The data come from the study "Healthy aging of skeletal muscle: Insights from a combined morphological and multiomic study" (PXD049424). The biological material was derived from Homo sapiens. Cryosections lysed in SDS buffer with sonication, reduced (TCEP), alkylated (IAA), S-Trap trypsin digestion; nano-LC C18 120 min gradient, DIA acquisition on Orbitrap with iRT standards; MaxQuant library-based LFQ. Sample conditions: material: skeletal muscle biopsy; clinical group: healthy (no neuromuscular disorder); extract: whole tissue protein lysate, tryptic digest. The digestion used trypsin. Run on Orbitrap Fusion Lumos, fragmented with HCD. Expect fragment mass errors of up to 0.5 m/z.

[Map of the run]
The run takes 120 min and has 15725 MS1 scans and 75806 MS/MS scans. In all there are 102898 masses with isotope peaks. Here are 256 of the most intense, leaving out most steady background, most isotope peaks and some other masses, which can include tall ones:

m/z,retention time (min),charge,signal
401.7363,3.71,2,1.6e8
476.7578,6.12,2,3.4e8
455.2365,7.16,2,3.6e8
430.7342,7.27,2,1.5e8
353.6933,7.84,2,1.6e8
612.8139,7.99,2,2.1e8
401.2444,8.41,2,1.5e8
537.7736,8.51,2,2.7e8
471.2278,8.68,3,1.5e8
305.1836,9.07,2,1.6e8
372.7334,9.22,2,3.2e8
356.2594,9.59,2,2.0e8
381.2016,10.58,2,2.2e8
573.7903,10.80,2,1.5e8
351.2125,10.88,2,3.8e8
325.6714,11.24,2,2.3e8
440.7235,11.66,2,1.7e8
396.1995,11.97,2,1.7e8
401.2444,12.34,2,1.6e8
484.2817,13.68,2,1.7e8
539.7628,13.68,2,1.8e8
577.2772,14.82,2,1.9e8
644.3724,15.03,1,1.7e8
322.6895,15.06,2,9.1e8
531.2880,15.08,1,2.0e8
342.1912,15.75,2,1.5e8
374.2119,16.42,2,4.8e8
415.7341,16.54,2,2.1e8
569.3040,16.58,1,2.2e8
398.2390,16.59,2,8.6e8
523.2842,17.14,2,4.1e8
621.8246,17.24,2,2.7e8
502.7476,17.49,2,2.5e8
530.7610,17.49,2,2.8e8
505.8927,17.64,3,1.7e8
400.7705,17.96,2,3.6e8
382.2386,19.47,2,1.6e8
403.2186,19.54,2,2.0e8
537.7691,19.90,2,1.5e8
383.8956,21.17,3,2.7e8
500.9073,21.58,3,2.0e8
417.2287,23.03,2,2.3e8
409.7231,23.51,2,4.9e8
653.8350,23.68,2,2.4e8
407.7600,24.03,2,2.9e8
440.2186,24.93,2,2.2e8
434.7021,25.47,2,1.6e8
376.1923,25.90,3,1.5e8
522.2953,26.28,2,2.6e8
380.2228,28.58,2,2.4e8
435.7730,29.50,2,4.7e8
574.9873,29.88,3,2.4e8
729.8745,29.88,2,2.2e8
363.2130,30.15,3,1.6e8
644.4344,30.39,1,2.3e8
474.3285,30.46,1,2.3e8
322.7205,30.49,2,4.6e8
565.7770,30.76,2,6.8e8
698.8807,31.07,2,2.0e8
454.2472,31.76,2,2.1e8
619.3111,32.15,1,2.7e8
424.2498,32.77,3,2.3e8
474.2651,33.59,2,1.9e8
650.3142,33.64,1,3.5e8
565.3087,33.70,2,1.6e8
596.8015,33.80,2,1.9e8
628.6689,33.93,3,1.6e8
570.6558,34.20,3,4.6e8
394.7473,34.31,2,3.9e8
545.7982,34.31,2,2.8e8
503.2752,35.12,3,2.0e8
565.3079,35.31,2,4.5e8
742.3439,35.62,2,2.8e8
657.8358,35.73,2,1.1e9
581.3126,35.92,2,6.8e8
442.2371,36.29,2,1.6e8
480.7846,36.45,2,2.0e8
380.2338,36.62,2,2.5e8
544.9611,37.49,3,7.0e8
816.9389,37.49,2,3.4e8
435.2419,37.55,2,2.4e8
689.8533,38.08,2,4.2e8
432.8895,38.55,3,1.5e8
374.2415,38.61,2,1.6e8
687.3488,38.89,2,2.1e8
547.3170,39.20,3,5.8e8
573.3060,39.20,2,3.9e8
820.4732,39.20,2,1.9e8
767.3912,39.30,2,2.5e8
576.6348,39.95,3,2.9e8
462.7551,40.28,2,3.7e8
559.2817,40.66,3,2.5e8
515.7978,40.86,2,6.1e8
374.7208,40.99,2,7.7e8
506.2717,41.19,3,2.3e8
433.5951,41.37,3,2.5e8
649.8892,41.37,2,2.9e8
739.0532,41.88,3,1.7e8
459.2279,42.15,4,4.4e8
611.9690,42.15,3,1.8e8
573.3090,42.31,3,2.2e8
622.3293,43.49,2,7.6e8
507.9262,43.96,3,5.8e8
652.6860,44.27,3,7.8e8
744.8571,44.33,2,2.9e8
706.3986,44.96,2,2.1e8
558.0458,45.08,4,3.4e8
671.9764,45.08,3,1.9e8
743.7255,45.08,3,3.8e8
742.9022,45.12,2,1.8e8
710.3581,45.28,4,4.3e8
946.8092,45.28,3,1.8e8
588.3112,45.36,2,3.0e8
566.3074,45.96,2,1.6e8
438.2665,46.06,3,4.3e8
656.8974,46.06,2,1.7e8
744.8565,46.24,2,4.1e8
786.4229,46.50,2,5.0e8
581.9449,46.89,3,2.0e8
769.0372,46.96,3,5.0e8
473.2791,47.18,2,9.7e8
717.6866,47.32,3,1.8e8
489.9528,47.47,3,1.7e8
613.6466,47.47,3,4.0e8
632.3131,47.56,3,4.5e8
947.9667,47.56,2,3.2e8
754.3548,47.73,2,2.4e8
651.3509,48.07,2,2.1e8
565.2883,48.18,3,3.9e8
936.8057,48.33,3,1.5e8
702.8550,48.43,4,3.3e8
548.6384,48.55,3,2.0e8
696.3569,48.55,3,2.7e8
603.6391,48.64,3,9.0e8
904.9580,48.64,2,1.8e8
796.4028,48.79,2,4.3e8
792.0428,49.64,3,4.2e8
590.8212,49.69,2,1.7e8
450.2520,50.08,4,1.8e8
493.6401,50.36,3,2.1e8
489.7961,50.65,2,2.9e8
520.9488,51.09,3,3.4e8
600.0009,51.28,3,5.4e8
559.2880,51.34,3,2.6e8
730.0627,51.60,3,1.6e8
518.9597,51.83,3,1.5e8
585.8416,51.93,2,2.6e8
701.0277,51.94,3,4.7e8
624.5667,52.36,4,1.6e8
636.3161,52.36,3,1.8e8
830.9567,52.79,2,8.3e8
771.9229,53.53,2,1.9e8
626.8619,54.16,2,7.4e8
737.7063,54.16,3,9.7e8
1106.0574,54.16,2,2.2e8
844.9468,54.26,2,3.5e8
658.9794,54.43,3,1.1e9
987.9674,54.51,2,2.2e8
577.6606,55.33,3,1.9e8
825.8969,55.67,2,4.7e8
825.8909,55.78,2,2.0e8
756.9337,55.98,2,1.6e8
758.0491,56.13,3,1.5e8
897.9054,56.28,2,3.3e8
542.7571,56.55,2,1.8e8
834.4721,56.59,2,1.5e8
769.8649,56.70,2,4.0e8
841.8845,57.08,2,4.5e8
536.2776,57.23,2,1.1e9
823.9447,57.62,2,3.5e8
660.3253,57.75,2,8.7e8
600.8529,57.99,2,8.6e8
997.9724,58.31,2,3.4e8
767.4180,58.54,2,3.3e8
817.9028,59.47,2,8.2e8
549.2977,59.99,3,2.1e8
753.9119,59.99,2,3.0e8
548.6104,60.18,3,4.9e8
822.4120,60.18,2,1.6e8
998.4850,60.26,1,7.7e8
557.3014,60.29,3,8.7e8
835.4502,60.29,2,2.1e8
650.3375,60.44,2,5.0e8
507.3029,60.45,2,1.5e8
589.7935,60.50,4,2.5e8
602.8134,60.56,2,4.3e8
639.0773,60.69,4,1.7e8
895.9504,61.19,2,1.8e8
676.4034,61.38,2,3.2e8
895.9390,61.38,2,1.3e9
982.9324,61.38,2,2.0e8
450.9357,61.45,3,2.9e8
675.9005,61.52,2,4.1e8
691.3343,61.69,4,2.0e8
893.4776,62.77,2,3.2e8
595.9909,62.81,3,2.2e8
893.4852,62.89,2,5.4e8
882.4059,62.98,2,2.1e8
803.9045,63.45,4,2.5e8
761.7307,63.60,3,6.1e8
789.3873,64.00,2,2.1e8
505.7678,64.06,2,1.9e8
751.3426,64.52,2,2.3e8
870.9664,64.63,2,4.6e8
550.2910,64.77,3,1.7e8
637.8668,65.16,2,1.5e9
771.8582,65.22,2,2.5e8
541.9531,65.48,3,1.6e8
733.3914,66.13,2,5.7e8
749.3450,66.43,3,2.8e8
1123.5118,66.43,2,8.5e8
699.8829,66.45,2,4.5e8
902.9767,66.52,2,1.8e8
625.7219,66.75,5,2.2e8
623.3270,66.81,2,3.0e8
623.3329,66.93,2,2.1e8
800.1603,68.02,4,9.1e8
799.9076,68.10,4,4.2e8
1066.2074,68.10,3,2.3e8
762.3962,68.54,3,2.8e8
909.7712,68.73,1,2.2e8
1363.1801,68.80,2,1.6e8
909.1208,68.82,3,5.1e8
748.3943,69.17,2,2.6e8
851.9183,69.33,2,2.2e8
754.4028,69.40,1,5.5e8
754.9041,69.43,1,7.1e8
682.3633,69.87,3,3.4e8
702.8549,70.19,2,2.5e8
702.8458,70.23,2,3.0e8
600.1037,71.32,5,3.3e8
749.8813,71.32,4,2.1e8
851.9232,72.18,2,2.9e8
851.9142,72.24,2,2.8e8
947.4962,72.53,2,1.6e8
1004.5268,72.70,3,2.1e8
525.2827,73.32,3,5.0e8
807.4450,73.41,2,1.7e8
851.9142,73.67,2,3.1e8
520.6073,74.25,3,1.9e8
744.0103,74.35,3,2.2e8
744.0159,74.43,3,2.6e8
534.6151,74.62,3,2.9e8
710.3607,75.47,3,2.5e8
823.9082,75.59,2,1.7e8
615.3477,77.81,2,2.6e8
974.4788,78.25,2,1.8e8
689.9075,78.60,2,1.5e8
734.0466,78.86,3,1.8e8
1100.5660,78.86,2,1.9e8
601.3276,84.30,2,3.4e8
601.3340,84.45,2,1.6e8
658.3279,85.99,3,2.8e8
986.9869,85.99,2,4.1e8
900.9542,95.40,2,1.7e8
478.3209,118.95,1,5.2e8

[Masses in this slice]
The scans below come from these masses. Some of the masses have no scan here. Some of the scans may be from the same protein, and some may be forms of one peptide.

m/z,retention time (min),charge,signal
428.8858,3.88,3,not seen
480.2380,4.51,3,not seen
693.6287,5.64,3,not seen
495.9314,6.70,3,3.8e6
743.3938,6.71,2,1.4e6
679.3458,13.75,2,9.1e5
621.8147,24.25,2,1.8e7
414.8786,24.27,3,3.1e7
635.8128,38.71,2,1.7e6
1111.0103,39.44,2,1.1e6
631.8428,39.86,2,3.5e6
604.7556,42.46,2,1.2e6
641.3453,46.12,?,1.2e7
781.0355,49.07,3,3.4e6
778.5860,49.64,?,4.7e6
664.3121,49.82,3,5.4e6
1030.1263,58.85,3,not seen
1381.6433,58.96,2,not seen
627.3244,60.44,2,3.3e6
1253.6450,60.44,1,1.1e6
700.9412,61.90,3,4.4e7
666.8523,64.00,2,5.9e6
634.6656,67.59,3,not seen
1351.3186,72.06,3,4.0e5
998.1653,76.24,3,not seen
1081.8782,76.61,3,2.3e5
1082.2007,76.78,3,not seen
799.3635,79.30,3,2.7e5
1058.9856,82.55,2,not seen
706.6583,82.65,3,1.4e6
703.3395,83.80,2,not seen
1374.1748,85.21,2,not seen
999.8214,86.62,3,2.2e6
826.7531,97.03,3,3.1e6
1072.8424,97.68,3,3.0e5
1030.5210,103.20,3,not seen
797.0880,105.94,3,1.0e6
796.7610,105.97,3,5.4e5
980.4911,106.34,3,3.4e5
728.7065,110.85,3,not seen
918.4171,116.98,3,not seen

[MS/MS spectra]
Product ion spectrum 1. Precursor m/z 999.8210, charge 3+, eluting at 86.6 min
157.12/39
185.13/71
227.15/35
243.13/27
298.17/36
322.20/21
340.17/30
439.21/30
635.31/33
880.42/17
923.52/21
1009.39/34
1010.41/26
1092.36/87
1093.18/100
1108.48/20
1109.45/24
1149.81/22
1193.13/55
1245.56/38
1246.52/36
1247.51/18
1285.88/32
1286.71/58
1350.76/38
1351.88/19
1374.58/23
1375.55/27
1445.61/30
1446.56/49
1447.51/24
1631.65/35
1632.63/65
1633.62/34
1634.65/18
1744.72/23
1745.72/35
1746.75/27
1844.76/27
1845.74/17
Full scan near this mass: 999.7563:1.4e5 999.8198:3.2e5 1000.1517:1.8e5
First choice: ALLEGESN(+0.98)PEIVIWAEHVENMPSEFR
Chance of being right: 35%
Could also be: ALLEGESNPEIVIWAEHVENMPSEFR via the M+1 peak (15%); ALLEGESNPEIVIWAEHVEN(+0.98)MPSEFR (10%); something else (40%)
Protein: Synemin (SYNM, O15061), if the peptide is right
Ions assigned (first sequence):
mz,ion
322.20,y2
635.31,y5
880.42,y7
1009.39,y8
1108.48,y9
1245.56,y10
1374.58,y11
1445.61,y12
1631.65,y13
1744.72,y14
1092.36,y18++
1149.81,y19++
1193.13,y20++
1285.88,y22++
1350.76,y23++
185.13,b2
298.17,b3
243.13,b5++
157.12,a2 or y1-H2O
1010.41,y8 isotope
1246.52,y10 isotope

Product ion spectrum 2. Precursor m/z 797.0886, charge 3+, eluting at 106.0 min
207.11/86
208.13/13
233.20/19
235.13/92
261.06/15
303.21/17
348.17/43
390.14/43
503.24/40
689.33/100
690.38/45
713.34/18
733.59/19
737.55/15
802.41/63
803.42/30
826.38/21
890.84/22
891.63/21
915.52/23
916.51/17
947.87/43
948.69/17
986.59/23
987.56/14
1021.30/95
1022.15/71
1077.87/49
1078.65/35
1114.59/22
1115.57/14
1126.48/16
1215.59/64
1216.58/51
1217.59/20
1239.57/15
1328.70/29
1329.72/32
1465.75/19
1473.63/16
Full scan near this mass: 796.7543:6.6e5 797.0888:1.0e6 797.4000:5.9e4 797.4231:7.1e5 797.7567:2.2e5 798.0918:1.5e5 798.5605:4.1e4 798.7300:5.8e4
First choice: AYIFIDEAHITQ(+0.98)ALIWLSQR
Chance of being right: 50%
Could also be: AYIFIDEAHITQALIWLSQR via the M+1 peak (30%); something else (20%)
Protein: Alpha-2-macroglobulin (A2M, P01023), if the peptide is right
Ions assigned (first sequence):
mz,ion
303.21,y2
390.14,y3
503.24,y4
689.33,y5
802.41,y6
915.52,y7
986.59,y8
1115.57,y9
1329.72,y11
947.87,y16++
1021.30,y17++
1077.87,y18++
235.13,b2
348.17,b3
207.11,a2
713.34,y18-H2O+++ or y18-NH3+++
690.38,y5 isotope
803.42,y6 isotope
916.51,y7 isotope
987.56,y8 isotope

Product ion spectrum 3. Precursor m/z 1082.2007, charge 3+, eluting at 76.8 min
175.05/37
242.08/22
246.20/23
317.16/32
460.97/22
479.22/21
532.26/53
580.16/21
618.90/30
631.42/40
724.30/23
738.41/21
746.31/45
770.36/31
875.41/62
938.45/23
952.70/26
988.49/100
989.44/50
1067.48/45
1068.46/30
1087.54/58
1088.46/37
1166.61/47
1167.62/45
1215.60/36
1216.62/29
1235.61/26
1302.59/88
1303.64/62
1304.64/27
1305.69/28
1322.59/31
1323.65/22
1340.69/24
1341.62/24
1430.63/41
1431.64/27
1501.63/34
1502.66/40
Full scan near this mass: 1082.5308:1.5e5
First choice: TPQGPVSATVEVSSPTGFAQSQ(+0.98)VLEDVSQAAR
Chance of being right: 45%
Could also be: TPQGPVSATVEVSSPTGFAQ(+0.98)SQVLEDVSQAAR (30%); TPQGPVSATVEVSSPTGFAQSQVLEDVSQAAR via the M+1 peak (15%)
Protein: Synemin (SYNM, O15061)
Ions assigned (first sequence):
mz,ion
175.05,y1
246.20,y2
317.16,y3
532.26,y5
631.42,y6
746.31,y7
875.41,y8
988.49,y9
1087.54,y10
1216.62,y11
1303.64,y12
1431.64,y13
1502.66,y14
952.70,y18++
580.16,b6
738.41,b8
938.45,b10
1067.48,b11
1166.61,b12
1340.69,b14
770.36,b16++
1235.61,b13-H2O
1322.59,b14-H2O
989.44,y9 isotope
1068.46,b11 isotope
1088.46,y10 isotope
1304.64,y12 isotope
1341.62,b14 isotope

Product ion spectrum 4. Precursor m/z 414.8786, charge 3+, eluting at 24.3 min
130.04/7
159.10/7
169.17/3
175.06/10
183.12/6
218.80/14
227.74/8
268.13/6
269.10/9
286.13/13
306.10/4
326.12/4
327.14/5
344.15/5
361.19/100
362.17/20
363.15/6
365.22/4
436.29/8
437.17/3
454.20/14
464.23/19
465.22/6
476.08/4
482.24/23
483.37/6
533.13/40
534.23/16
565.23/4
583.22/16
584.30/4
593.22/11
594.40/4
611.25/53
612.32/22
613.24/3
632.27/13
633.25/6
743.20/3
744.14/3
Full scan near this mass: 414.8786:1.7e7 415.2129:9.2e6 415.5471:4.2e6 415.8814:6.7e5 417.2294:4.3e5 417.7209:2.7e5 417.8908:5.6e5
First choice: ERPVEVGDWR
Chance of being right: 99%
Protein: Troponin I, slow skeletal muscle (TNNI1, P19237)
Ions assigned:
mz,ion
175.06,y1
361.19,y2
476.08,y3
533.13,y4
632.27,y5
286.13,b2
482.24,b4
611.25,b5
306.10,b5++
344.15,y2-NH3
268.13,b2-H2O
269.10,b2-NH3
365.22,b3-H2O
464.23,b4-H2O
593.22,b5-H2O
454.20,a4
159.10,imm W
362.17,y2 isotope
483.37,b4 isotope
534.23,y4 isotope
594.40,b5-H2O isotope
612.32,b5 isotope
633.25,y5 isotope

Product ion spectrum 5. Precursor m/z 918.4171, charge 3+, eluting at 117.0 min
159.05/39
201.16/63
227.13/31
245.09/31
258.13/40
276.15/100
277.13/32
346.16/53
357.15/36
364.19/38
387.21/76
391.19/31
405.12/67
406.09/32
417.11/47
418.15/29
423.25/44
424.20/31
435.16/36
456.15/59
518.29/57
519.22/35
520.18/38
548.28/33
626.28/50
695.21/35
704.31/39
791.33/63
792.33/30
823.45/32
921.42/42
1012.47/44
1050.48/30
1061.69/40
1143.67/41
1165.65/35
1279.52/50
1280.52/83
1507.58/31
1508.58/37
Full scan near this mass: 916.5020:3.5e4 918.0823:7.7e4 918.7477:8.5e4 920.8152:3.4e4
First choice: EAYALFQFFQDLDDEESWIEEK via the M+1 peak
Chance of being right: 99%
Protein: Spectrin alpha chain, erythrocytic 1 (SPTA1, P02549)
Ions assigned:
mz,ion
276.15,y2
405.12,y3
518.29,y4
704.31,y5
791.33,y6
1279.52,y10
1507.58,y12
201.16,b2
364.19,b3
435.16,b4
548.28,b5
695.21,b6
823.45,b7
346.16,b3-H2O
1165.65,b19-H2O++
159.05,imm W
792.33,y6 isotope

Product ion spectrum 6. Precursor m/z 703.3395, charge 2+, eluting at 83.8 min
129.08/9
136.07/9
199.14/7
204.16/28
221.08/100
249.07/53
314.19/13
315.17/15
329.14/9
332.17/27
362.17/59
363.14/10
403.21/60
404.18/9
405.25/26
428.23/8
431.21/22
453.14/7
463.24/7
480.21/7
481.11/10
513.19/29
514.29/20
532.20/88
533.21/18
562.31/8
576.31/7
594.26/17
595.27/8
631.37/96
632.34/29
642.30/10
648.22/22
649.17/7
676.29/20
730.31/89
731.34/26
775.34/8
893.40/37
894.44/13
First choice: TFLC(+47.98)YVVEAQGK
Chance of being right: 90%
Protein: C->U-editing enzyme APOBEC-2 (APOBEC2, Q9Y235)
Ions assigned:
mz,ion
204.16,y2
332.17,y3
403.21,y4
532.20,y5
631.37,y6
730.31,y7
893.40,y8
249.07,b2
362.17,b3
513.19,b4
676.29,b5
775.34,b6
129.08,y1-H2O
314.19,y3-H2O
315.17,y3-NH3
221.08,a2
648.22,a5
136.07,imm Y
363.14,b3 isotope
404.18,y4 isotope
533.21,y5 isotope
632.34,y6 isotope
731.34,y7 isotope
894.44,y8 isotope

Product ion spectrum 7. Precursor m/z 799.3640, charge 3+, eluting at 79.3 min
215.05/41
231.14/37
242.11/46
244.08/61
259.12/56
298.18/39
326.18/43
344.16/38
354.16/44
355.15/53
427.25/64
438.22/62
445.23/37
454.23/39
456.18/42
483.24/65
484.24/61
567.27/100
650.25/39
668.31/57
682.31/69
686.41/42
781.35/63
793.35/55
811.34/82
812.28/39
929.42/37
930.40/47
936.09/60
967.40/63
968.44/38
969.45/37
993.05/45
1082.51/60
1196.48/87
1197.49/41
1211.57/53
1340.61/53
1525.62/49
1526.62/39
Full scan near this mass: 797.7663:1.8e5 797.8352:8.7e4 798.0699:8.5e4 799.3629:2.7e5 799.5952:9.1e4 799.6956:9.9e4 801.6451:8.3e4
First choice: DQQEAALVDMVNDGVEDLRC(+47.98)K
Chance of being right: 85%
Could also be: something else (15%)
Protein: Glutathione S-transferase P (GSTP1, P09211)
Ions assigned:
mz,ion
298.18,y2
454.23,y3
567.27,y4
682.31,y5
811.34,y6
967.40,y8
1082.51,y9
1196.48,y10
244.08,b2
354.16,b3-H2O
355.15,b3-NH3
344.16,a3
812.28,y6 isotope
968.44,y8 isotope
1197.49,y10 isotope

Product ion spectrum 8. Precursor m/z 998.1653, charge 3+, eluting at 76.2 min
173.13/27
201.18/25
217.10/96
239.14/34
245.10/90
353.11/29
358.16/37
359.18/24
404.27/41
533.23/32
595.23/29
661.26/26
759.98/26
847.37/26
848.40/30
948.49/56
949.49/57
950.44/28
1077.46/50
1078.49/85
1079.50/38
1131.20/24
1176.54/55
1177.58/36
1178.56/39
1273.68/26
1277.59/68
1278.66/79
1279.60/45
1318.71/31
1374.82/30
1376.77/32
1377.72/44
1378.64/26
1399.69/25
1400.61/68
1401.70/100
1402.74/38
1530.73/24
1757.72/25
First choice: MLLADQGQSWKEEVVTVETWQEGSLK via the M+1 peak
Chance of being right: 85%
Could also be: something else (15%)
Protein: Glutathione S-transferase P (GSTP1, P09211)
Ions assigned:
mz,ion
404.27,y4
533.23,y5
661.26,y6
847.37,y7
948.49,y8
1077.46,y9
1176.54,y10
1277.59,y11
1376.77,y12
245.10,b2
358.16,b3
217.10,a2
1177.58,y10 isotope

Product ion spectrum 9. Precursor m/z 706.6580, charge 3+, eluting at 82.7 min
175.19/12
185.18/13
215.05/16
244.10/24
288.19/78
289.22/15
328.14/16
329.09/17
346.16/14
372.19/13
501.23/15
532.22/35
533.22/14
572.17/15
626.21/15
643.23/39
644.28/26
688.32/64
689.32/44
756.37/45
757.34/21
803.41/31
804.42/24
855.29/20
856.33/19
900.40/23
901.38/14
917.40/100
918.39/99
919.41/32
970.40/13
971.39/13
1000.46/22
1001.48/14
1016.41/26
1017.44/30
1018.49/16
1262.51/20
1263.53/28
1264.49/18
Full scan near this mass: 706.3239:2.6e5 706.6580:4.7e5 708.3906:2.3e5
First choice: DQQEAALVDMVN(+0.98)DGVEDLR
Chance of being right: 80%
Could also be: DQQEAALVDMVNDGVEDLR via the M+1 peak (5%); something else (15%)
Protein: Glutathione S-transferase P (GSTP1, P09211)
Ions assigned (first sequence):
mz,ion
175.19,y1
288.19,y2
532.22,y4
688.32,y6
803.41,y7
918.39,y8
1017.44,y9
1263.53,y11
244.10,b2
372.19,b3
501.23,b4
572.17,b5
643.23,b6
756.37,b7
855.29,b8
970.40,b9
900.40,y8-H2O
1000.46,y9-NH3
626.21,b6-NH3
533.22,y4 isotope
757.34,b7 isotope
919.41,y8 isotope
1001.48,y9-NH3 isotope
1018.49,y9 isotope
1264.49,y11 isotope

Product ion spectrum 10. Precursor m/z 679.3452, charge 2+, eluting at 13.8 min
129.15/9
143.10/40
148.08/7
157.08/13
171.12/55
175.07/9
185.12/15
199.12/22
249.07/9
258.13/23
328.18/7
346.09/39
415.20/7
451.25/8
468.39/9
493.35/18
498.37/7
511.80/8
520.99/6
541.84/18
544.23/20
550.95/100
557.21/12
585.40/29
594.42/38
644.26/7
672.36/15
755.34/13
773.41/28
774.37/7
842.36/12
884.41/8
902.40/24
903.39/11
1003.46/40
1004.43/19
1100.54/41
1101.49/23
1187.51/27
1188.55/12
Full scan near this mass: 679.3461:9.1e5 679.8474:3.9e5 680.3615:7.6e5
First choice: AVSPTETKPTPTE
Chance of being right: 99%
Protein: Titin (TTN, Q8WZ42)
Ions assigned:
mz,ion
148.08,y1
249.07,y2
346.09,y3
544.23,y5
672.36,y6
773.41,y7
902.40,y8
1003.46,y9
1100.54,y10
550.95,y10++
1187.51,y11
594.42,y11++
644.26,y12++
171.12,b2
258.13,b3
328.18,y3-H2O
755.34,y7-H2O
884.41,y8-H2O
493.35,y9-H2O++
541.84,y10-H2O++
143.10,a2
585.40,b6 or y11-H2O++
774.37,y7 isotope
903.39,y8 isotope
1004.43,y9 isotope
1101.49,y10 isotope
1188.55,y11 isotope

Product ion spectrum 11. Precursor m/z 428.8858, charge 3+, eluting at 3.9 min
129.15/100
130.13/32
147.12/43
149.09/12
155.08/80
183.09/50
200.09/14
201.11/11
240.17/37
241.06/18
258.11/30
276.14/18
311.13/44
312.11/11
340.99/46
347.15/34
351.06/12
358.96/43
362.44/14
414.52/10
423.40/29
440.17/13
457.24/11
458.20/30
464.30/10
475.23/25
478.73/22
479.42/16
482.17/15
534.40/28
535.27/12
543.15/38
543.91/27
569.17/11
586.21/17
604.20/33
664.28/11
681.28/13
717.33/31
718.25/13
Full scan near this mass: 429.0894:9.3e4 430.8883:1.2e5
First choice: TNLQFMGQAFK
Chance of being right: 98%
Protein: Titin (TTN, Q8WZ42)
Ions assigned:
mz,ion
147.12,y1
183.09,y3++
681.28,y6
340.99,y6++
478.73,y8++
457.24,b4
604.20,b5
129.15,y1-H2O
347.15,y3-H2O
475.23,y4-H2O
311.13,b3-H2O
440.17,b4-NH3
276.14,y2-H2O or y5++

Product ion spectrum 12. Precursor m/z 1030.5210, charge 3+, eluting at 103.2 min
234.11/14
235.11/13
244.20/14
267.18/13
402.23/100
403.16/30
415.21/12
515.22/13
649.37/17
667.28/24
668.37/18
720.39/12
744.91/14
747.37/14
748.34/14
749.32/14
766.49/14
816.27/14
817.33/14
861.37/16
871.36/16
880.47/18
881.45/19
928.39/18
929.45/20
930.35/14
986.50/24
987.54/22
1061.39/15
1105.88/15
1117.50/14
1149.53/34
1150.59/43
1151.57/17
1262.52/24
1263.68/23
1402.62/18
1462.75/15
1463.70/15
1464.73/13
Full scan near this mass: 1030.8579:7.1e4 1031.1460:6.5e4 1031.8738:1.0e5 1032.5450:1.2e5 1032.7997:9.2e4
First choice: VYGSFLVNPESGYNVSLLYDLENLPASK via the M+1 peak
Chance of being right: 45%
Could also be: VYGSFLVNPESGYN(+0.98)VSLLYDLENLPASK (15%); VYGSFLVNPESGYNVSLLYDLEN(+0.98)LPASK (10%); VYGSFLVN(+0.98)PESGYNVSLLYDLENLPASK (5%); something else (25%)
Protein: Actin-related protein 2/3 complex subunit 2 (ARPC2, O15144)
Ions assigned (first sequence):
mz,ion
234.11,y2
402.23,y4
515.22,y5
871.36,y8
986.50,y9
1149.53,y10
1262.52,y11
1462.75,y13
667.28,b6
766.49,b7
880.47,b8
649.37,b6-H2O
748.34,b7-H2O
403.16,y4 isotope
1263.68,y11 isotope

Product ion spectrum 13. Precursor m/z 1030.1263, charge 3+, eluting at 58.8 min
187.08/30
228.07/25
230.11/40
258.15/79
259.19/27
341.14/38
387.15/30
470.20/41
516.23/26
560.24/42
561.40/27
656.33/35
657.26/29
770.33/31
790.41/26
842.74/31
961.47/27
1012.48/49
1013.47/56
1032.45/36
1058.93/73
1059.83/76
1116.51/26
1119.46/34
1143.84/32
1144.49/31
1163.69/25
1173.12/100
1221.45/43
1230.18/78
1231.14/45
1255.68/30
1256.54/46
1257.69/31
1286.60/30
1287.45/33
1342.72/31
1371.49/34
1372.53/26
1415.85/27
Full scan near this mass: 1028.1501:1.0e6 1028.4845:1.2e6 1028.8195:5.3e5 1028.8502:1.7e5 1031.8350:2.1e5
First choice: AWEELDGGLGSC(+57.02)QALEDHSALAETQEDR via the M+1 peak
Chance of being right: 90%
Protein: Junctional sarcoplasmic reticulum protein 1 (JSRP1, Q96MG2)
Ions assigned:
mz,ion
961.47,y8
1032.45,y9
1119.46,y10
560.24,y10++
1256.54,y11
1371.49,y12
842.74,y15++
1058.93,y19++
1143.84,y21++
1230.18,y23++
1286.60,y24++
1415.85,y26++
258.15,b2
387.15,b3
516.23,b4
1163.69,y22-H2O++
230.11,a2
1257.69,y11 isotope
1372.53,y12 isotope

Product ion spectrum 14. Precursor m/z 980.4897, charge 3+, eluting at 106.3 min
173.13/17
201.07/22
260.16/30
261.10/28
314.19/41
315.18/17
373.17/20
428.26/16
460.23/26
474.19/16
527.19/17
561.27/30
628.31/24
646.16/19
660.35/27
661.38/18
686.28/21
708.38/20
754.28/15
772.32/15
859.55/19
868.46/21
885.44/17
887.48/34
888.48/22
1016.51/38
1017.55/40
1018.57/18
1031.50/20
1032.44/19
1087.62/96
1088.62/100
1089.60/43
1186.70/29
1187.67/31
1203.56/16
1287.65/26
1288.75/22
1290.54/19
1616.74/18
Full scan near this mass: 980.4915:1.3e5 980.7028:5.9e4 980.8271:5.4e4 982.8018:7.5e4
First choice: LGTSDATGSLQGDSMTETVAENIVTSILK via the M+1 peak
Chance of being right: 85%
Could also be: something else (15%)
Protein: Synemin (SYNM, O15061)
Ions assigned:
mz,ion
260.16,y2
373.17,y3
460.23,y4
561.27,y5
660.35,y6
887.48,y8
1016.51,y9
1087.62,y10
1186.70,y11
1287.65,y12
868.46,y16++
474.19,b5
646.16,b7
1031.50,b11
1088.62,b12
1203.56,b13
859.55,y16-H2O++
527.19,b6-H2O
628.31,b7-H2O
686.28,b8-NH3
772.32,b9-H2O
885.44,b10-H2O
1017.55,b21-H2O++
1290.54,b14 or y25++
888.48,y8 isotope
1089.60,b12 isotope
1288.75,y12 isotope

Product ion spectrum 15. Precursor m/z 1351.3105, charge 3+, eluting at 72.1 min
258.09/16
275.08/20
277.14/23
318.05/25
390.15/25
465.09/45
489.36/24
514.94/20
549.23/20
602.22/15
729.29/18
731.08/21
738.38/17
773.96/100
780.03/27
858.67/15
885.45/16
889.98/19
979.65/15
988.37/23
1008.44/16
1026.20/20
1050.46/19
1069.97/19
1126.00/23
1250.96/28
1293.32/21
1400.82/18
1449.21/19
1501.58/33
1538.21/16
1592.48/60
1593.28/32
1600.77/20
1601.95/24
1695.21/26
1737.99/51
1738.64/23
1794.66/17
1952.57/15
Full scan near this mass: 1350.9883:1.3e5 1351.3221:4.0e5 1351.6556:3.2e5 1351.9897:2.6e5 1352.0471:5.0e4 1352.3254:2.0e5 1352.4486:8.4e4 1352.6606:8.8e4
First choice: STFEISSVQASDEGNYSVVVEN(+0.98)SEGKQEAEFTLTIQK
Chance of being right: 30%
Could also be: STFEISSVQASDEGNYSVVVENSEGKQ(+0.98)EAEFTLTIQK (25%); STFEISSVQASDEGN(+0.98)YSVVVENSEGKQEAEFTLTIQK (20%); something else (25%)
Protein: Titin (TTN, Q8WZ42), if the peptide is right
Ions assigned (first sequence):
mz,ion
275.08,y2
489.36,y4
602.22,y5
979.65,y8
1026.20,y18++
1126.00,y20++
780.03,y21+++
1250.96,y22++
1400.82,y25++
1737.99,y32++
1794.66,y33++
465.09,b4
1601.95,b30++
258.09,y2-NH3
1449.21,y26-H2O++
318.05,b3-H2O
1050.46,y9 or b10
1501.58,y27++ or b28++
1592.48,b30-H2O++ or y29-H2O++

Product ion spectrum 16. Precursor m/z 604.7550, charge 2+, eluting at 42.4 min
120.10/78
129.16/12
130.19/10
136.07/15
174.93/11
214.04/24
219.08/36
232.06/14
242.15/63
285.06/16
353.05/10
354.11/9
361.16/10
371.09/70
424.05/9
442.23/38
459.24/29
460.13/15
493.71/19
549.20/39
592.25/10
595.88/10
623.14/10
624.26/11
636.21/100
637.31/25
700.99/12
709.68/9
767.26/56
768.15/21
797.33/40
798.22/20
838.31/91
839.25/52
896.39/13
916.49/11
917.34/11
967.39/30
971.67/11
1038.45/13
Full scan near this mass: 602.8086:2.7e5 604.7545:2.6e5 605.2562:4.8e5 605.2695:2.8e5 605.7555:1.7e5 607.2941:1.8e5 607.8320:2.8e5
First choice: (+27.99)-NVEAMSGMEGR
Chance of being right: 85%
Could also be: something else (15%)
Protein: Troponin I, slow skeletal muscle (TNNI1, P19237)
Ions assigned:
mz,ion
174.93,y1
232.06,y2
361.16,y3
549.20,y5
636.21,y6
767.26,y7
838.31,y8
967.39,y9
242.15,b2
371.09,b3
442.23,b4
353.05,b3-H2O
424.05,b4-H2O
214.04,a2 or y2-H2O
595.88,precursor-H2O++
637.31,y6 isotope
768.15,y7 isotope
839.25,y8 isotope

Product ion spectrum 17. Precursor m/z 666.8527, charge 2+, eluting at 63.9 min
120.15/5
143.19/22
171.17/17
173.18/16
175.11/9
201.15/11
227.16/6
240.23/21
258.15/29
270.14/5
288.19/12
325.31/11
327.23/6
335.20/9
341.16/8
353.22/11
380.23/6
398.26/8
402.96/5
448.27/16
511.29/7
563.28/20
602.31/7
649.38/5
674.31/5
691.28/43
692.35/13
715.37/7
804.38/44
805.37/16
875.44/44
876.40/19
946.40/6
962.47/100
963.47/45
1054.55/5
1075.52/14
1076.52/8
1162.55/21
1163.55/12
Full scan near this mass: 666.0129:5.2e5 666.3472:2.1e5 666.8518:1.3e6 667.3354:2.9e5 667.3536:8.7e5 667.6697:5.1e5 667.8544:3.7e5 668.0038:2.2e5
First choice: GLSLSALQDLC(+57.02)R
Chance of being right: 99%
Protein: Troponin I, slow skeletal muscle (TNNI1, P19237)
Ions assigned:
mz,ion
175.11,y1
335.20,y2
448.27,y3
563.28,y4
691.28,y5
804.38,y6
402.96,y6++
875.44,y7
962.47,y8
1075.52,y9
1162.55,y10
171.17,b2
258.15,b3
674.31,y5-NH3
240.23,b3-H2O
353.22,b4-H2O
511.29,b6-H2O
143.19,a2
692.35,y5 isotope
805.37,y6 isotope
876.40,y7 isotope
963.47,y8 isotope
1076.52,y9 isotope
1163.55,y10 isotope

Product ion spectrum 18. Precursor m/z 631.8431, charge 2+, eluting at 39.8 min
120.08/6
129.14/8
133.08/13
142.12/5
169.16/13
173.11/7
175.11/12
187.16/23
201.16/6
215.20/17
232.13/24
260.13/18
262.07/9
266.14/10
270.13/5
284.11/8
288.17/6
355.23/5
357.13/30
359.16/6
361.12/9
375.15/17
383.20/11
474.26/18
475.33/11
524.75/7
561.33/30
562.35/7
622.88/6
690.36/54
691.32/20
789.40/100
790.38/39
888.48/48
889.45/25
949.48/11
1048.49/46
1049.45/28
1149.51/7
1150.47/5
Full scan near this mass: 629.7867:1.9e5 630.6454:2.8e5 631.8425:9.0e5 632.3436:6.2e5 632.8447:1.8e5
First choice: LTC(+57.02)VVESSVLR
Chance of being right: 99%
Protein: Titin (TTN, Q8WZ42)
Ions assigned:
mz,ion
175.11,y1
288.17,y2
561.33,y5
690.36,y6
789.40,y7
888.48,y8
1048.49,y9
524.75,y9++
1149.51,y10
215.20,b2
375.15,b3
270.13,y2-H2O
357.13,b3-H2O
187.16,a2
474.26,b4 or y4
622.88,precursor-H2O++
562.35,y5 isotope
691.32,y6 isotope
790.38,y7 isotope
889.45,y8 isotope
1049.45,y9 isotope
1150.47,y10 isotope

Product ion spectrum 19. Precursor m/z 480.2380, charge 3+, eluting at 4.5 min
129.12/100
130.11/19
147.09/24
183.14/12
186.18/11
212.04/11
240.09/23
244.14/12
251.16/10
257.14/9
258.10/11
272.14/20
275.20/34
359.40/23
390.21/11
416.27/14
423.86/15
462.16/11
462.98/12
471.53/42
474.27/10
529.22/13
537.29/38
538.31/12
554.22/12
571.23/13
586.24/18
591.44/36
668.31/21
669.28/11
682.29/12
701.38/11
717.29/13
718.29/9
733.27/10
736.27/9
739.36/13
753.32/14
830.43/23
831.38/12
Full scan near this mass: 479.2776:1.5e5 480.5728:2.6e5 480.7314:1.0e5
First choice: EQGKEQAMFDKK
Chance of being right: 99%
Protein: Synemin (SYNM, O15061)
Ions assigned:
mz,ion
147.09,y1
275.20,y2
390.21,y3
537.29,y4
668.31,y5
739.36,y6
591.44,y10++
258.10,b2
129.12,y1-H2O
257.14,y2-H2O
240.09,b2-H2O
682.29,b6-H2O
753.32,b7-H2O
474.27,precursor-H2O+++
538.31,y4 isotope
669.28,y5 isotope

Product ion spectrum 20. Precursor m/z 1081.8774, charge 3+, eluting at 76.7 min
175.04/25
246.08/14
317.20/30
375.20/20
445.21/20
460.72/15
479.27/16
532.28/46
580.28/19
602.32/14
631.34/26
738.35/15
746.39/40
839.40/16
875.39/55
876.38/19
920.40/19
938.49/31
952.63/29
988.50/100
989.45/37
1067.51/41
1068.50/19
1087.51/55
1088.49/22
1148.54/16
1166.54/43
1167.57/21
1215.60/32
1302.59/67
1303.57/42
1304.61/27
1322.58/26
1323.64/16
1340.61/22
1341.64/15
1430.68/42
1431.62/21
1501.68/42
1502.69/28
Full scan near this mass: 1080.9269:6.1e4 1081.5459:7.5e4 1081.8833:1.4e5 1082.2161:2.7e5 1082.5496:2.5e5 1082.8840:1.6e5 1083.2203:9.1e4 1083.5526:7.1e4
First choice: TPQGPVSATVEVSSPTGFAQSQVLEDVSQAAR
Chance of being right: 99%
Protein: Synemin (SYNM, O15061)
Ions assigned:
mz,ion
175.04,y1
246.08,y2
317.20,y3
445.21,y4
532.28,y5
631.34,y6
746.39,y7
875.39,y8
988.50,y9
1087.51,y10
1215.60,y11
1302.59,y12
1430.68,y13
1501.68,y14
952.63,y18++
580.28,b6
738.35,b8
839.40,b9
938.49,b10
1067.51,b11
1166.54,b12
1340.61,b14
920.40,b10-H2O
1148.54,b12-H2O
1322.58,b14-H2O
876.38,y8 isotope
989.45,y9 isotope
1068.50,b11 isotope
1088.49,y10 isotope
1167.57,b12 isotope
1303.57,y12 isotope
1341.64,b14 isotope
1431.62,y13 isotope
1502.69,y14 isotope

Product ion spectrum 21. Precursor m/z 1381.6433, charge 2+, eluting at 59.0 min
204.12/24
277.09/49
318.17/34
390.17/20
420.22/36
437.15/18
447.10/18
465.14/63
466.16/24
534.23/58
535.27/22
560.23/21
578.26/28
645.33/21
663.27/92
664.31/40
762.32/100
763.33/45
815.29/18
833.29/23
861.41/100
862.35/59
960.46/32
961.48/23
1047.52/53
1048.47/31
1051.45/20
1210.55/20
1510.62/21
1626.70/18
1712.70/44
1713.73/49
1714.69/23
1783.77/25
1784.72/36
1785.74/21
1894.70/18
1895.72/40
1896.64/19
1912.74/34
First choice: STFEISSVQASDEGNYSVVVENSEGK
Chance of being right: 90%
Protein: Titin (TTN, Q8WZ42)
Ions assigned:
mz,ion
204.12,y2
420.22,y4
534.23,y5
663.27,y6
762.32,y7
861.41,y8
960.46,y9
1047.52,y10
1210.55,y11
1510.62,y14
1712.70,y16
1783.77,y17
465.14,b4
578.26,b5
645.33,y6-H2O
318.17,b3-H2O
447.10,b4-H2O
560.23,b5-H2O
833.29,b8-H2O
1784.72,b17-H2O
437.15,a4
466.16,b4 isotope
535.27,y5 isotope
664.31,y6 isotope
763.33,y7 isotope
862.35,y8 isotope
1048.47,y10 isotope
1713.73,y16 isotope

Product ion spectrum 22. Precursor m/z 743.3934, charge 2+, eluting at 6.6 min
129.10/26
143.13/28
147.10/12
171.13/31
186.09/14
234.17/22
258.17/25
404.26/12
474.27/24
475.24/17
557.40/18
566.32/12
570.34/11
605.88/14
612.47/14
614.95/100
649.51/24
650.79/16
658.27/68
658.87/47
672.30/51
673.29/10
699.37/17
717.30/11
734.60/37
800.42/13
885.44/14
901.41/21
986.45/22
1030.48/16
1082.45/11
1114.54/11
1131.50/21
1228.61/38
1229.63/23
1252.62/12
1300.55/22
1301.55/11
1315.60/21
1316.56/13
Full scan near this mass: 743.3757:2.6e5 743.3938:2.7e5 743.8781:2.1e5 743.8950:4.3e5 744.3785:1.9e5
Compared with scan 10, the neutral mass is about 128.10 Da heavier. Recurring here: that scan's b2 and b3. Shifted by that mass: that scan's y3 to 474.27 (y4 here), y5 to 672.30 (y6 here), y6 to 800.42 (y7 here), y7 to 901.41 (y8 here), y8 to 1030.48 (y9 here).
First choice: AVSPTETKPTPTEK
Chance of being right: 99%
Protein: Titin (TTN, Q8WZ42)
Ions assigned:
mz,ion
147.10,y1
474.27,y4
672.30,y6
800.42,y7
901.41,y8
1030.48,y9
1131.50,y10
566.32,y10++
1228.61,y11
614.95,y11++
1315.60,y12
658.27,y12++
171.13,b2
258.17,b3
129.10,y1-H2O
1114.54,y10-NH3
649.51,y12-H2O++
143.13,a2
605.88,b12++ or y11-H2O++
734.60,precursor-H2O++
673.29,y6 isotope
1229.63,y11 isotope
1316.56,y12 isotope

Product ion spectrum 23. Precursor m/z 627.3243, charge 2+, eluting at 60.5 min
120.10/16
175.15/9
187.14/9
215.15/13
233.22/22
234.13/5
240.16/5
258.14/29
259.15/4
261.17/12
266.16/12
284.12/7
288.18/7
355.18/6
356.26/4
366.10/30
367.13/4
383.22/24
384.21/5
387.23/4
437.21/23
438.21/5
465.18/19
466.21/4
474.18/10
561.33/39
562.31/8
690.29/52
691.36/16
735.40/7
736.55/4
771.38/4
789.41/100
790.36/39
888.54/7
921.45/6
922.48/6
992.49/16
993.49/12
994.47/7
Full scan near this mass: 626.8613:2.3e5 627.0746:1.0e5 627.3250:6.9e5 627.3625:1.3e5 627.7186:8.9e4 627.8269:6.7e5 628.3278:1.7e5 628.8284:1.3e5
Relative to scan 18, this peptide measures about 9.04 Da lighter. Shared peaks include scan 18's b2, y1, y2, y5, y6, y7 and y8. Shifted by that mass: that scan's b3 to 366.10.
First choice: LTC(+47.98)VVESSVLR
Chance of being right: 90%
Protein: Titin (TTN, Q8WZ42)
Ions assigned:
mz,ion
175.15,y1
288.18,y2
387.23,y3
474.18,y4
561.33,y5
690.29,y6
789.41,y7
888.54,y8
215.15,b2
366.10,b3
465.18,b4
771.38,y7-H2O
187.14,a2
437.21,a4
367.13,b3 isotope
466.21,b4 isotope
562.31,y5 isotope
691.36,y6 isotope
790.36,y7 isotope

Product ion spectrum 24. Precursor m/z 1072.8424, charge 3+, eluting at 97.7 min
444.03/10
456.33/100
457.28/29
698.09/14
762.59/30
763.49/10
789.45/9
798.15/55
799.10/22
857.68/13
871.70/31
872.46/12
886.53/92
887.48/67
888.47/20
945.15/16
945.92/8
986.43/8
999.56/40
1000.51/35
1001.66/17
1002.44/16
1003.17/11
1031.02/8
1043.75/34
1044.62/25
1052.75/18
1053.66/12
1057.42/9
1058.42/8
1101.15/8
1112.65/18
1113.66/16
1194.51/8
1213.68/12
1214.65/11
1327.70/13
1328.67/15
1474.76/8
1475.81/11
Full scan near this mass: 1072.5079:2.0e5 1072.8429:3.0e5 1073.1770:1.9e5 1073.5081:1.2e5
First choice: GYLEDEHAAAHAEEAFFN(+0.98)TILPAFDPALR
Chance of being right: 60%
Could also be: something else (40%)
Protein: C->U-editing enzyme APOBEC-2 (APOBEC2, Q9Y235), if the peptide is right
Ions assigned:
mz,ion
456.33,y4
789.45,y7
886.53,y8
444.03,y8++
999.56,y9
1112.65,y10
1213.68,y11
1328.67,y12
1475.81,y13
986.43,b9
1057.42,b10
1194.51,b11
698.09,b13++
762.59,b14++
798.15,b15++
871.70,b16++
945.15,b17++
1052.75,b19++
457.28,y4 isotope
887.48,y8 isotope
1113.66,y10 isotope

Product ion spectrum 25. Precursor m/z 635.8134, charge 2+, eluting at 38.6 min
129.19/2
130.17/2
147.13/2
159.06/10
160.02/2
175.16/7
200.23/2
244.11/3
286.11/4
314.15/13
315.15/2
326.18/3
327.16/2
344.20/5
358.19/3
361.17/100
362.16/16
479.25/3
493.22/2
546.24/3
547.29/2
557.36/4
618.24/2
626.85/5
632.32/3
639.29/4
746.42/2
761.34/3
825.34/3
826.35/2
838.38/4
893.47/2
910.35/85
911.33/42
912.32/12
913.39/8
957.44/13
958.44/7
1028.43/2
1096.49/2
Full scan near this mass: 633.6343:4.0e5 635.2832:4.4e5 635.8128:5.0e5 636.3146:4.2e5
Compared with scan 4, the neutral mass is about 28.00 Da heavier. Shared peaks include that scan's y1, y2 and y5. Shifted by that mass: that scan's b2 to 314.15, b5 to 639.29.
First choice: (+27.99)-ERPVEVGDWR
Chance of being right: 70%
Could also be: something else (30%)
Protein: Troponin I, slow skeletal muscle (TNNI1, P19237), if the peptide is right
Ions assigned:
mz,ion
175.16,y1
361.17,y2
632.32,y5
761.34,y6
957.44,y8
479.25,y8++
557.36,y9++
314.15,b2
639.29,b5
910.35,b8
344.20,y2-NH3
493.22,b4-NH3
893.47,b8-NH3
130.17,a1
286.11,a2
626.85,precursor-H2O++
159.06,imm W
362.16,y2 isotope
911.33,b8 isotope
958.44,y8 isotope

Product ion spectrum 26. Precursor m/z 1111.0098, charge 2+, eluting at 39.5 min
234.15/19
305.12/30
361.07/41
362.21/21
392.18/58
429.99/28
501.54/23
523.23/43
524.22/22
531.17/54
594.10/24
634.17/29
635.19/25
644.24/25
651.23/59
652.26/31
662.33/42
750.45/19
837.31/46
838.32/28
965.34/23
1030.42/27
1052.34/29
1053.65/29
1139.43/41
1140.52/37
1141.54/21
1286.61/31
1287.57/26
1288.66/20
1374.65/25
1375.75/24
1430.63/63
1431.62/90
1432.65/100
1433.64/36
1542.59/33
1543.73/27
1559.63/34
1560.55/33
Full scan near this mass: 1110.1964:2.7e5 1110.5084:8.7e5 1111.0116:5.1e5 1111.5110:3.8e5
First choice: TSGDTSLQGSFSSQSVQMSASK via the M+1 peak
Chance of being right: 65%
Could also be: TSGDTSLQGSFSSQ(+0.98)SVQMSASK (15%); something else (20%)
Protein: Titin (TTN, Q8WZ42), if the peptide is right
Ions assigned (first sequence):
mz,ion
234.15,y2
305.12,y3
392.18,y4
523.23,y5
651.23,y6
750.45,y7
837.31,y8
965.34,y9
1052.34,y10
1139.43,y11
1286.61,y12
1430.63,y14
361.07,b4
662.33,b7
531.17,b6-H2O
644.24,b7-H2O
634.17,a7 or y6-NH3
652.26,y6 isotope
838.32,y8 isotope
1140.52,y11 isotope
1287.57,y12 isotope

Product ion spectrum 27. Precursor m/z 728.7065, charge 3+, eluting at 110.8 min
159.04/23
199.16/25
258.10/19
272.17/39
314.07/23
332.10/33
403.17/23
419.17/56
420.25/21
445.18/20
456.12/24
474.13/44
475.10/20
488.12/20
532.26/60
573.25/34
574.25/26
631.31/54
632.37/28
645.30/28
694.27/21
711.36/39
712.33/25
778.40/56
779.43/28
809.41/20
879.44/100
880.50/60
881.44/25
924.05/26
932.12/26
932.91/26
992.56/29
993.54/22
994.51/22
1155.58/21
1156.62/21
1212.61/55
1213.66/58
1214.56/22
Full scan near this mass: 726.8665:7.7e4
First choice: DTDAAVGDNIGYITFVLFPR
Chance of being right: 99%
Protein: Actin-related protein 2/3 complex subunit 2 (ARPC2, O15144)
Ions assigned:
mz,ion
272.17,y2
419.17,y3
532.26,y4
631.31,y5
778.40,y6
879.44,y7
992.56,y8
1155.58,y9
1212.61,y10
332.10,b3
403.17,b4
474.13,b5
573.25,b6
711.36,y12-H2O++
314.07,b3-H2O
456.12,b5-H2O
420.25,y3 isotope
632.37,y5 isotope
779.43,y6 isotope
880.50,y7 isotope
993.54,y8 isotope

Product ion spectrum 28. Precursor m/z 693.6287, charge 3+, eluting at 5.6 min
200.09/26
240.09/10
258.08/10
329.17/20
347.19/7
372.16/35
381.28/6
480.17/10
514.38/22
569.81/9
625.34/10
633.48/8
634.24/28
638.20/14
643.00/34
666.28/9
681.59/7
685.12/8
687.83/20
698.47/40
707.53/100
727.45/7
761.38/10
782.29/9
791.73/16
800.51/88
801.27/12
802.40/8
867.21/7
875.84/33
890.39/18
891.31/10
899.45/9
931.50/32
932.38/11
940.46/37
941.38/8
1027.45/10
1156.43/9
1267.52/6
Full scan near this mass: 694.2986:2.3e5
First choice: AKEC(+47.98)WEQEHEEREAEK
Chance of being right: 90%
Protein: Troponin I, slow skeletal muscle (TNNI1, P19237)
Ions assigned:
mz,ion
347.19,y3
761.38,y6
381.28,y6++
890.39,y7
1027.45,y8
514.38,y8++
1156.43,y9
643.00,y10++
707.53,y11++
800.51,y12++
875.84,y13++
940.46,y14++
200.09,b2
329.17,b3
480.17,b4
666.28,b5
258.08,y2-H2O
569.81,y9-H2O++
1267.52,y10-NH3
698.47,y11-H2O++
931.50,y14-H2O++
638.20,a5
634.24,y10-NH3++ or y10-H2O++
687.83,precursor-H2O+++
891.31,y7 isotope

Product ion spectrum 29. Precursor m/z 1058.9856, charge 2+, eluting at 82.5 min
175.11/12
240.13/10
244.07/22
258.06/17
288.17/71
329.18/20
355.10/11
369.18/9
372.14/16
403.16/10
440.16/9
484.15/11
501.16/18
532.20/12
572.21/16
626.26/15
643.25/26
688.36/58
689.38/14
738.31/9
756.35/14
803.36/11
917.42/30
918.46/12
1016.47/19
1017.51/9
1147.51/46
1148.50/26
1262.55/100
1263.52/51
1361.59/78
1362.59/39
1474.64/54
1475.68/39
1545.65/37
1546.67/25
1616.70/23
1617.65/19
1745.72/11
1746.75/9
Relative to scan 7, this peptide measures about 279.11 Da lighter. Recurring here: that scan's b2. Moved by the same mass: scan 7's y3 to 175.11 (y1 here), y4 to 288.17 (y2 here), y5 to 403.16 (y3 here), y6 to 532.20 (y4 here), y8 to 688.36 (y6 here).
First choice: DQQEAALVDMVNDGVEDLR
Chance of being right: 90%
Protein: Glutathione S-transferase P (GSTP1, P09211)
Ions assigned:
mz,ion
175.11,y1
288.17,y2
403.16,y3
532.20,y4
688.36,y6
803.36,y7
917.42,y8
1016.47,y9
1147.51,y10
1262.55,y11
1361.59,y12
1474.64,y13
1545.65,y14
1616.70,y15
1745.72,y16
244.07,b2
372.14,b3
501.16,b4
572.21,b5
643.25,b6
756.35,b7
355.10,b3-NH3
484.15,b4-NH3
626.26,b6-NH3
738.31,b7-H2O
689.38,y6 isotope
918.46,y8 isotope
1017.51,y9 isotope
1148.50,y10 isotope
1263.52,y11 isotope
1362.59,y12 isotope
1475.68,y13 isotope
1546.67,y14 isotope
1617.65,y15 isotope
1746.75,y16 isotope

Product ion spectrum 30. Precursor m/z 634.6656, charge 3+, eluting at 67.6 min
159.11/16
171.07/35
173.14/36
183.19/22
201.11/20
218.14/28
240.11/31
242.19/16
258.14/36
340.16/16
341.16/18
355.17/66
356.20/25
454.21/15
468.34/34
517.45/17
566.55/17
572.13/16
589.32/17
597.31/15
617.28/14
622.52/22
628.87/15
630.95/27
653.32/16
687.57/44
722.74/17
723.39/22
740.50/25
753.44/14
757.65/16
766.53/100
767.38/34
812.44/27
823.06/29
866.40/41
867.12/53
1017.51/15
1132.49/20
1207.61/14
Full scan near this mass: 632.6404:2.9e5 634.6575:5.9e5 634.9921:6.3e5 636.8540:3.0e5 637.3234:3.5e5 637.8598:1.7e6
Relative to scan 17, the neutral mass is about 569.28 Da heavier. Recurring here: scan 17's b2 and b3. Shifted by that mass, divided by the ion's charge: that scan's y3 to 1017.51 (y8 here), y4 to 1132.49 (y9 here), y6++ to 687.57 (y11++ here).
First choice: GLSLSALQDLC(+47.98)RELHAK
Chance of being right: 85%
Could also be: something else (15%)
Protein: Troponin I, slow skeletal muscle (TNNI1, P19237)
Ions assigned:
mz,ion
218.14,y2
355.17,y3
468.34,y4
597.31,y5
753.44,y6
1017.51,y8
340.16,y8+++
1132.49,y9
630.95,y10++
687.57,y11++
722.74,y12++
766.53,y13++
823.06,y14++
866.40,y15++
171.07,b2
258.14,b3
653.32,b12++
201.11,y2-NH3
240.11,b3-H2O
566.55,y9++ or b11-H2O++
628.87,precursor-H2O+++

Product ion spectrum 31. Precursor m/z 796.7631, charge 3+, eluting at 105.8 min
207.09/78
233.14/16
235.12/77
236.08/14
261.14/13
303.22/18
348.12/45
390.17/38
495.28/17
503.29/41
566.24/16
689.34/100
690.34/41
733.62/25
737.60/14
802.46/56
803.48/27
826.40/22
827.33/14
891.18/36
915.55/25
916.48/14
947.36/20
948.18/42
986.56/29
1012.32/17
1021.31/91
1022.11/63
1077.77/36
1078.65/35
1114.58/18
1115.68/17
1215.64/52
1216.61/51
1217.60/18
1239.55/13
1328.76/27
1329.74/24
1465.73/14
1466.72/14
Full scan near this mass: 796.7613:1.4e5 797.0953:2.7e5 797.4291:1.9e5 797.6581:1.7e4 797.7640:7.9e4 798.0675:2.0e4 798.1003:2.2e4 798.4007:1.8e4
First choice: AYIFIDEAHITQALIWLSQR
Chance of being right: 99%
Protein: Alpha-2-macroglobulin (A2M, P01023)
Ions assigned:
mz,ion
303.22,y2
390.17,y3
503.29,y4
689.34,y5
802.46,y6
915.55,y7
986.56,y8
1114.58,y9
1215.64,y10
1328.76,y11
1465.73,y12
733.62,y12++
891.18,y15++
947.36,y16++
1021.31,y17++
1077.77,y18++
235.12,b2
348.12,b3
495.28,b4
737.60,b13++
207.09,a2
690.34,y5 isotope
803.48,y6 isotope
916.48,y7 isotope
1329.74,y11 isotope
1466.72,y12 isotope

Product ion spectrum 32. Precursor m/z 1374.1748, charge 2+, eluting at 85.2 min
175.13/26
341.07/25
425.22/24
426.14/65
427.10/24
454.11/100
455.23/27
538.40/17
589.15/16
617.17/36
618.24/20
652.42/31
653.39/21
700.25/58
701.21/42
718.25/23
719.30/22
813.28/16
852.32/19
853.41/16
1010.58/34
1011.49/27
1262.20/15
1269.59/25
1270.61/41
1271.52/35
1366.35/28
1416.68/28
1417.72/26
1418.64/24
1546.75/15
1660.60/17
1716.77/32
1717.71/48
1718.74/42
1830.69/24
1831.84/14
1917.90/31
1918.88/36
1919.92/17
First choice: (-17.03)-QDGGLYTLSLGNEFGSDSATVNIHIR
Chance of being right: 90%
Protein: Titin (TTN, Q8WZ42)
Ions assigned:
mz,ion
175.13,y1
425.22,y3
538.40,y4
652.42,y5
852.32,y7
1010.58,y9
1269.59,y12
1416.68,y13
1716.77,y16
341.07,b4
454.11,b5
617.17,b6
718.25,b7
700.25,b7-H2O
813.28,b8-H2O
426.14,a5
589.15,a6
455.23,b5 isotope
1011.49,y9 isotope
1417.72,y13 isotope

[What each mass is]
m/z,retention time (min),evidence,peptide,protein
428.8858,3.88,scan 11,TNLQFMGQAFK,TTN
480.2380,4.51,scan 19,EQGKEQAMFDKK,SYNM
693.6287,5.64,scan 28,AKEC(+47.98)WEQEHEEREAEK,TNNI1
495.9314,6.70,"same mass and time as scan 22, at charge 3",AVSPTETKPTPTEK,TTN
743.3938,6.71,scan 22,AVSPTETKPTPTEK,TTN
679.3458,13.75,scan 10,AVSPTETKPTPTE,TTN
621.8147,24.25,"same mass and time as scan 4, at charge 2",ERPVEVGDWR,TNNI1
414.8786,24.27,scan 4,ERPVEVGDWR,TNNI1
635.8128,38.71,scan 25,(+27.99)-ERPVEVGDWR (uncertain),"TNNI1, if the peptide is right"
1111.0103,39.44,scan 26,TSGDTSLQGSFSSQSVQMSASK via the M+1 peak (uncertain),"TTN, if the peptide is right"
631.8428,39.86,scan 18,LTC(+57.02)VVESSVLR,TTN
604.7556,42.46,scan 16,(+27.99)-NVEAMSGMEGR,TNNI1
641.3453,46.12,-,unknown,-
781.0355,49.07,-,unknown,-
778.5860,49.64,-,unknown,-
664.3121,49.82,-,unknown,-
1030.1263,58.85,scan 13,AWEELDGGLGSC(+57.02)QALEDHSALAETQEDR via the M+1 peak,JSRP1
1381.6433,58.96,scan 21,STFEISSVQASDEGNYSVVVENSEGK,TTN
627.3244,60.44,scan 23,LTC(+47.98)VVESSVLR,TTN
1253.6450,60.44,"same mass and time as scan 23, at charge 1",LTC(+47.98)VVESSVLR,TTN
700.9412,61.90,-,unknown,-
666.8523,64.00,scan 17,GLSLSALQDLC(+57.02)R,TNNI1
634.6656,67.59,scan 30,GLSLSALQDLC(+47.98)RELHAK,TNNI1
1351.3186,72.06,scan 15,STFEISSVQASDEGNYSVVVEN(+0.98)SEGKQEAEFTLTIQK (only a guess),"TTN, if the peptide is right"
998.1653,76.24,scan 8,MLLADQGQSWKEEVVTVETWQEGSLK via the M+1 peak,GSTP1
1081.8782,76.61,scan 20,TPQGPVSATVEVSSPTGFAQSQVLEDVSQAAR,SYNM
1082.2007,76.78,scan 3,TPQGPVSATVEVSSPTGFAQSQ(+0.98)VLEDVSQAAR (modification uncertain),SYNM
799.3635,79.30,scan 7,DQQEAALVDMVNDGVEDLRC(+47.98)K,GSTP1
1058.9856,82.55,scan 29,DQQEAALVDMVNDGVEDLR,GSTP1
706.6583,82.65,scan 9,DQQEAALVDMVN(+0.98)DGVEDLR (modification uncertain),GSTP1
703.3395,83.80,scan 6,TFLC(+47.98)YVVEAQGK,APOBEC2
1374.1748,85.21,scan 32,(-17.03)-QDGGLYTLSLGNEFGSDSATVNIHIR,TTN
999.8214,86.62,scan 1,ALLEGESN(+0.98)PEIVIWAEHVENMPSEFR (only a guess),"SYNM, if the peptide is right"
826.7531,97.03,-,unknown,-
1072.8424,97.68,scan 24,GYLEDEHAAAHAEEAFFN(+0.98)TILPAFDPALR (uncertain),"APOBEC2, if the peptide is right"
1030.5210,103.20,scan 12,VYGSFLVNPESGYNVSLLYDLENLPASK via the M+1 peak (modification uncertain),ARPC2
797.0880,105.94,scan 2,AYIFIDEAHITQ(+0.98)ALIWLSQR (uncertain),"A2M, if the peptide is right"
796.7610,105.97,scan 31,AYIFIDEAHITQALIWLSQR,A2M
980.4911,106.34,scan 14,LGTSDATGSLQGDSMTETVAENIVTSILK via the M+1 peak,SYNM
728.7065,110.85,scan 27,DTDAAVGDNIGYITFVLFPR,ARPC2
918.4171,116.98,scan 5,EAYALFQFFQDLDDEESWIEEK via the M+1 peak,SPTA1

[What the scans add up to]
- Scans 3, 14, 19 and 20: 3 peptides of Synemin (SYNM, O15061). These scans cover residues 620-648, 1094-1125 and 1518-1529 of its 1565 residues. Scan 1 may belong here too.
- Scans 4, 16, 17, 28 and 30: 5 peptides of Troponin I, slow skeletal muscle (TNNI1, P19237). These scans cover residues 26-41, 56-72, 153-162 and 164-174 of its 187 residues. Scan 25 may belong here too.
- Scans 7, 8, 9 and 29: 3 peptides of Glutathione S-transferase P (GSTP1, P09211). These scans cover residues 20-45 and 83-103 of its 210 residues.
- Scans 10, 11, 18, 21, 22, 23 and 32: 6 peptides of Titin (TTN, Q8WZ42). These scans cover residues 33543-33568, 33622-33635, 33662-33672, 33729-33739 and 34323-34348 of its 34350 residues. Scans 15 and 26 may belong here too.
- Scans 12 and 27: 2 peptides of Actin-related protein 2/3 complex subunit 2 (ARPC2, O15144). These scans cover residues 79-106 and 211-230 of its 300 residues.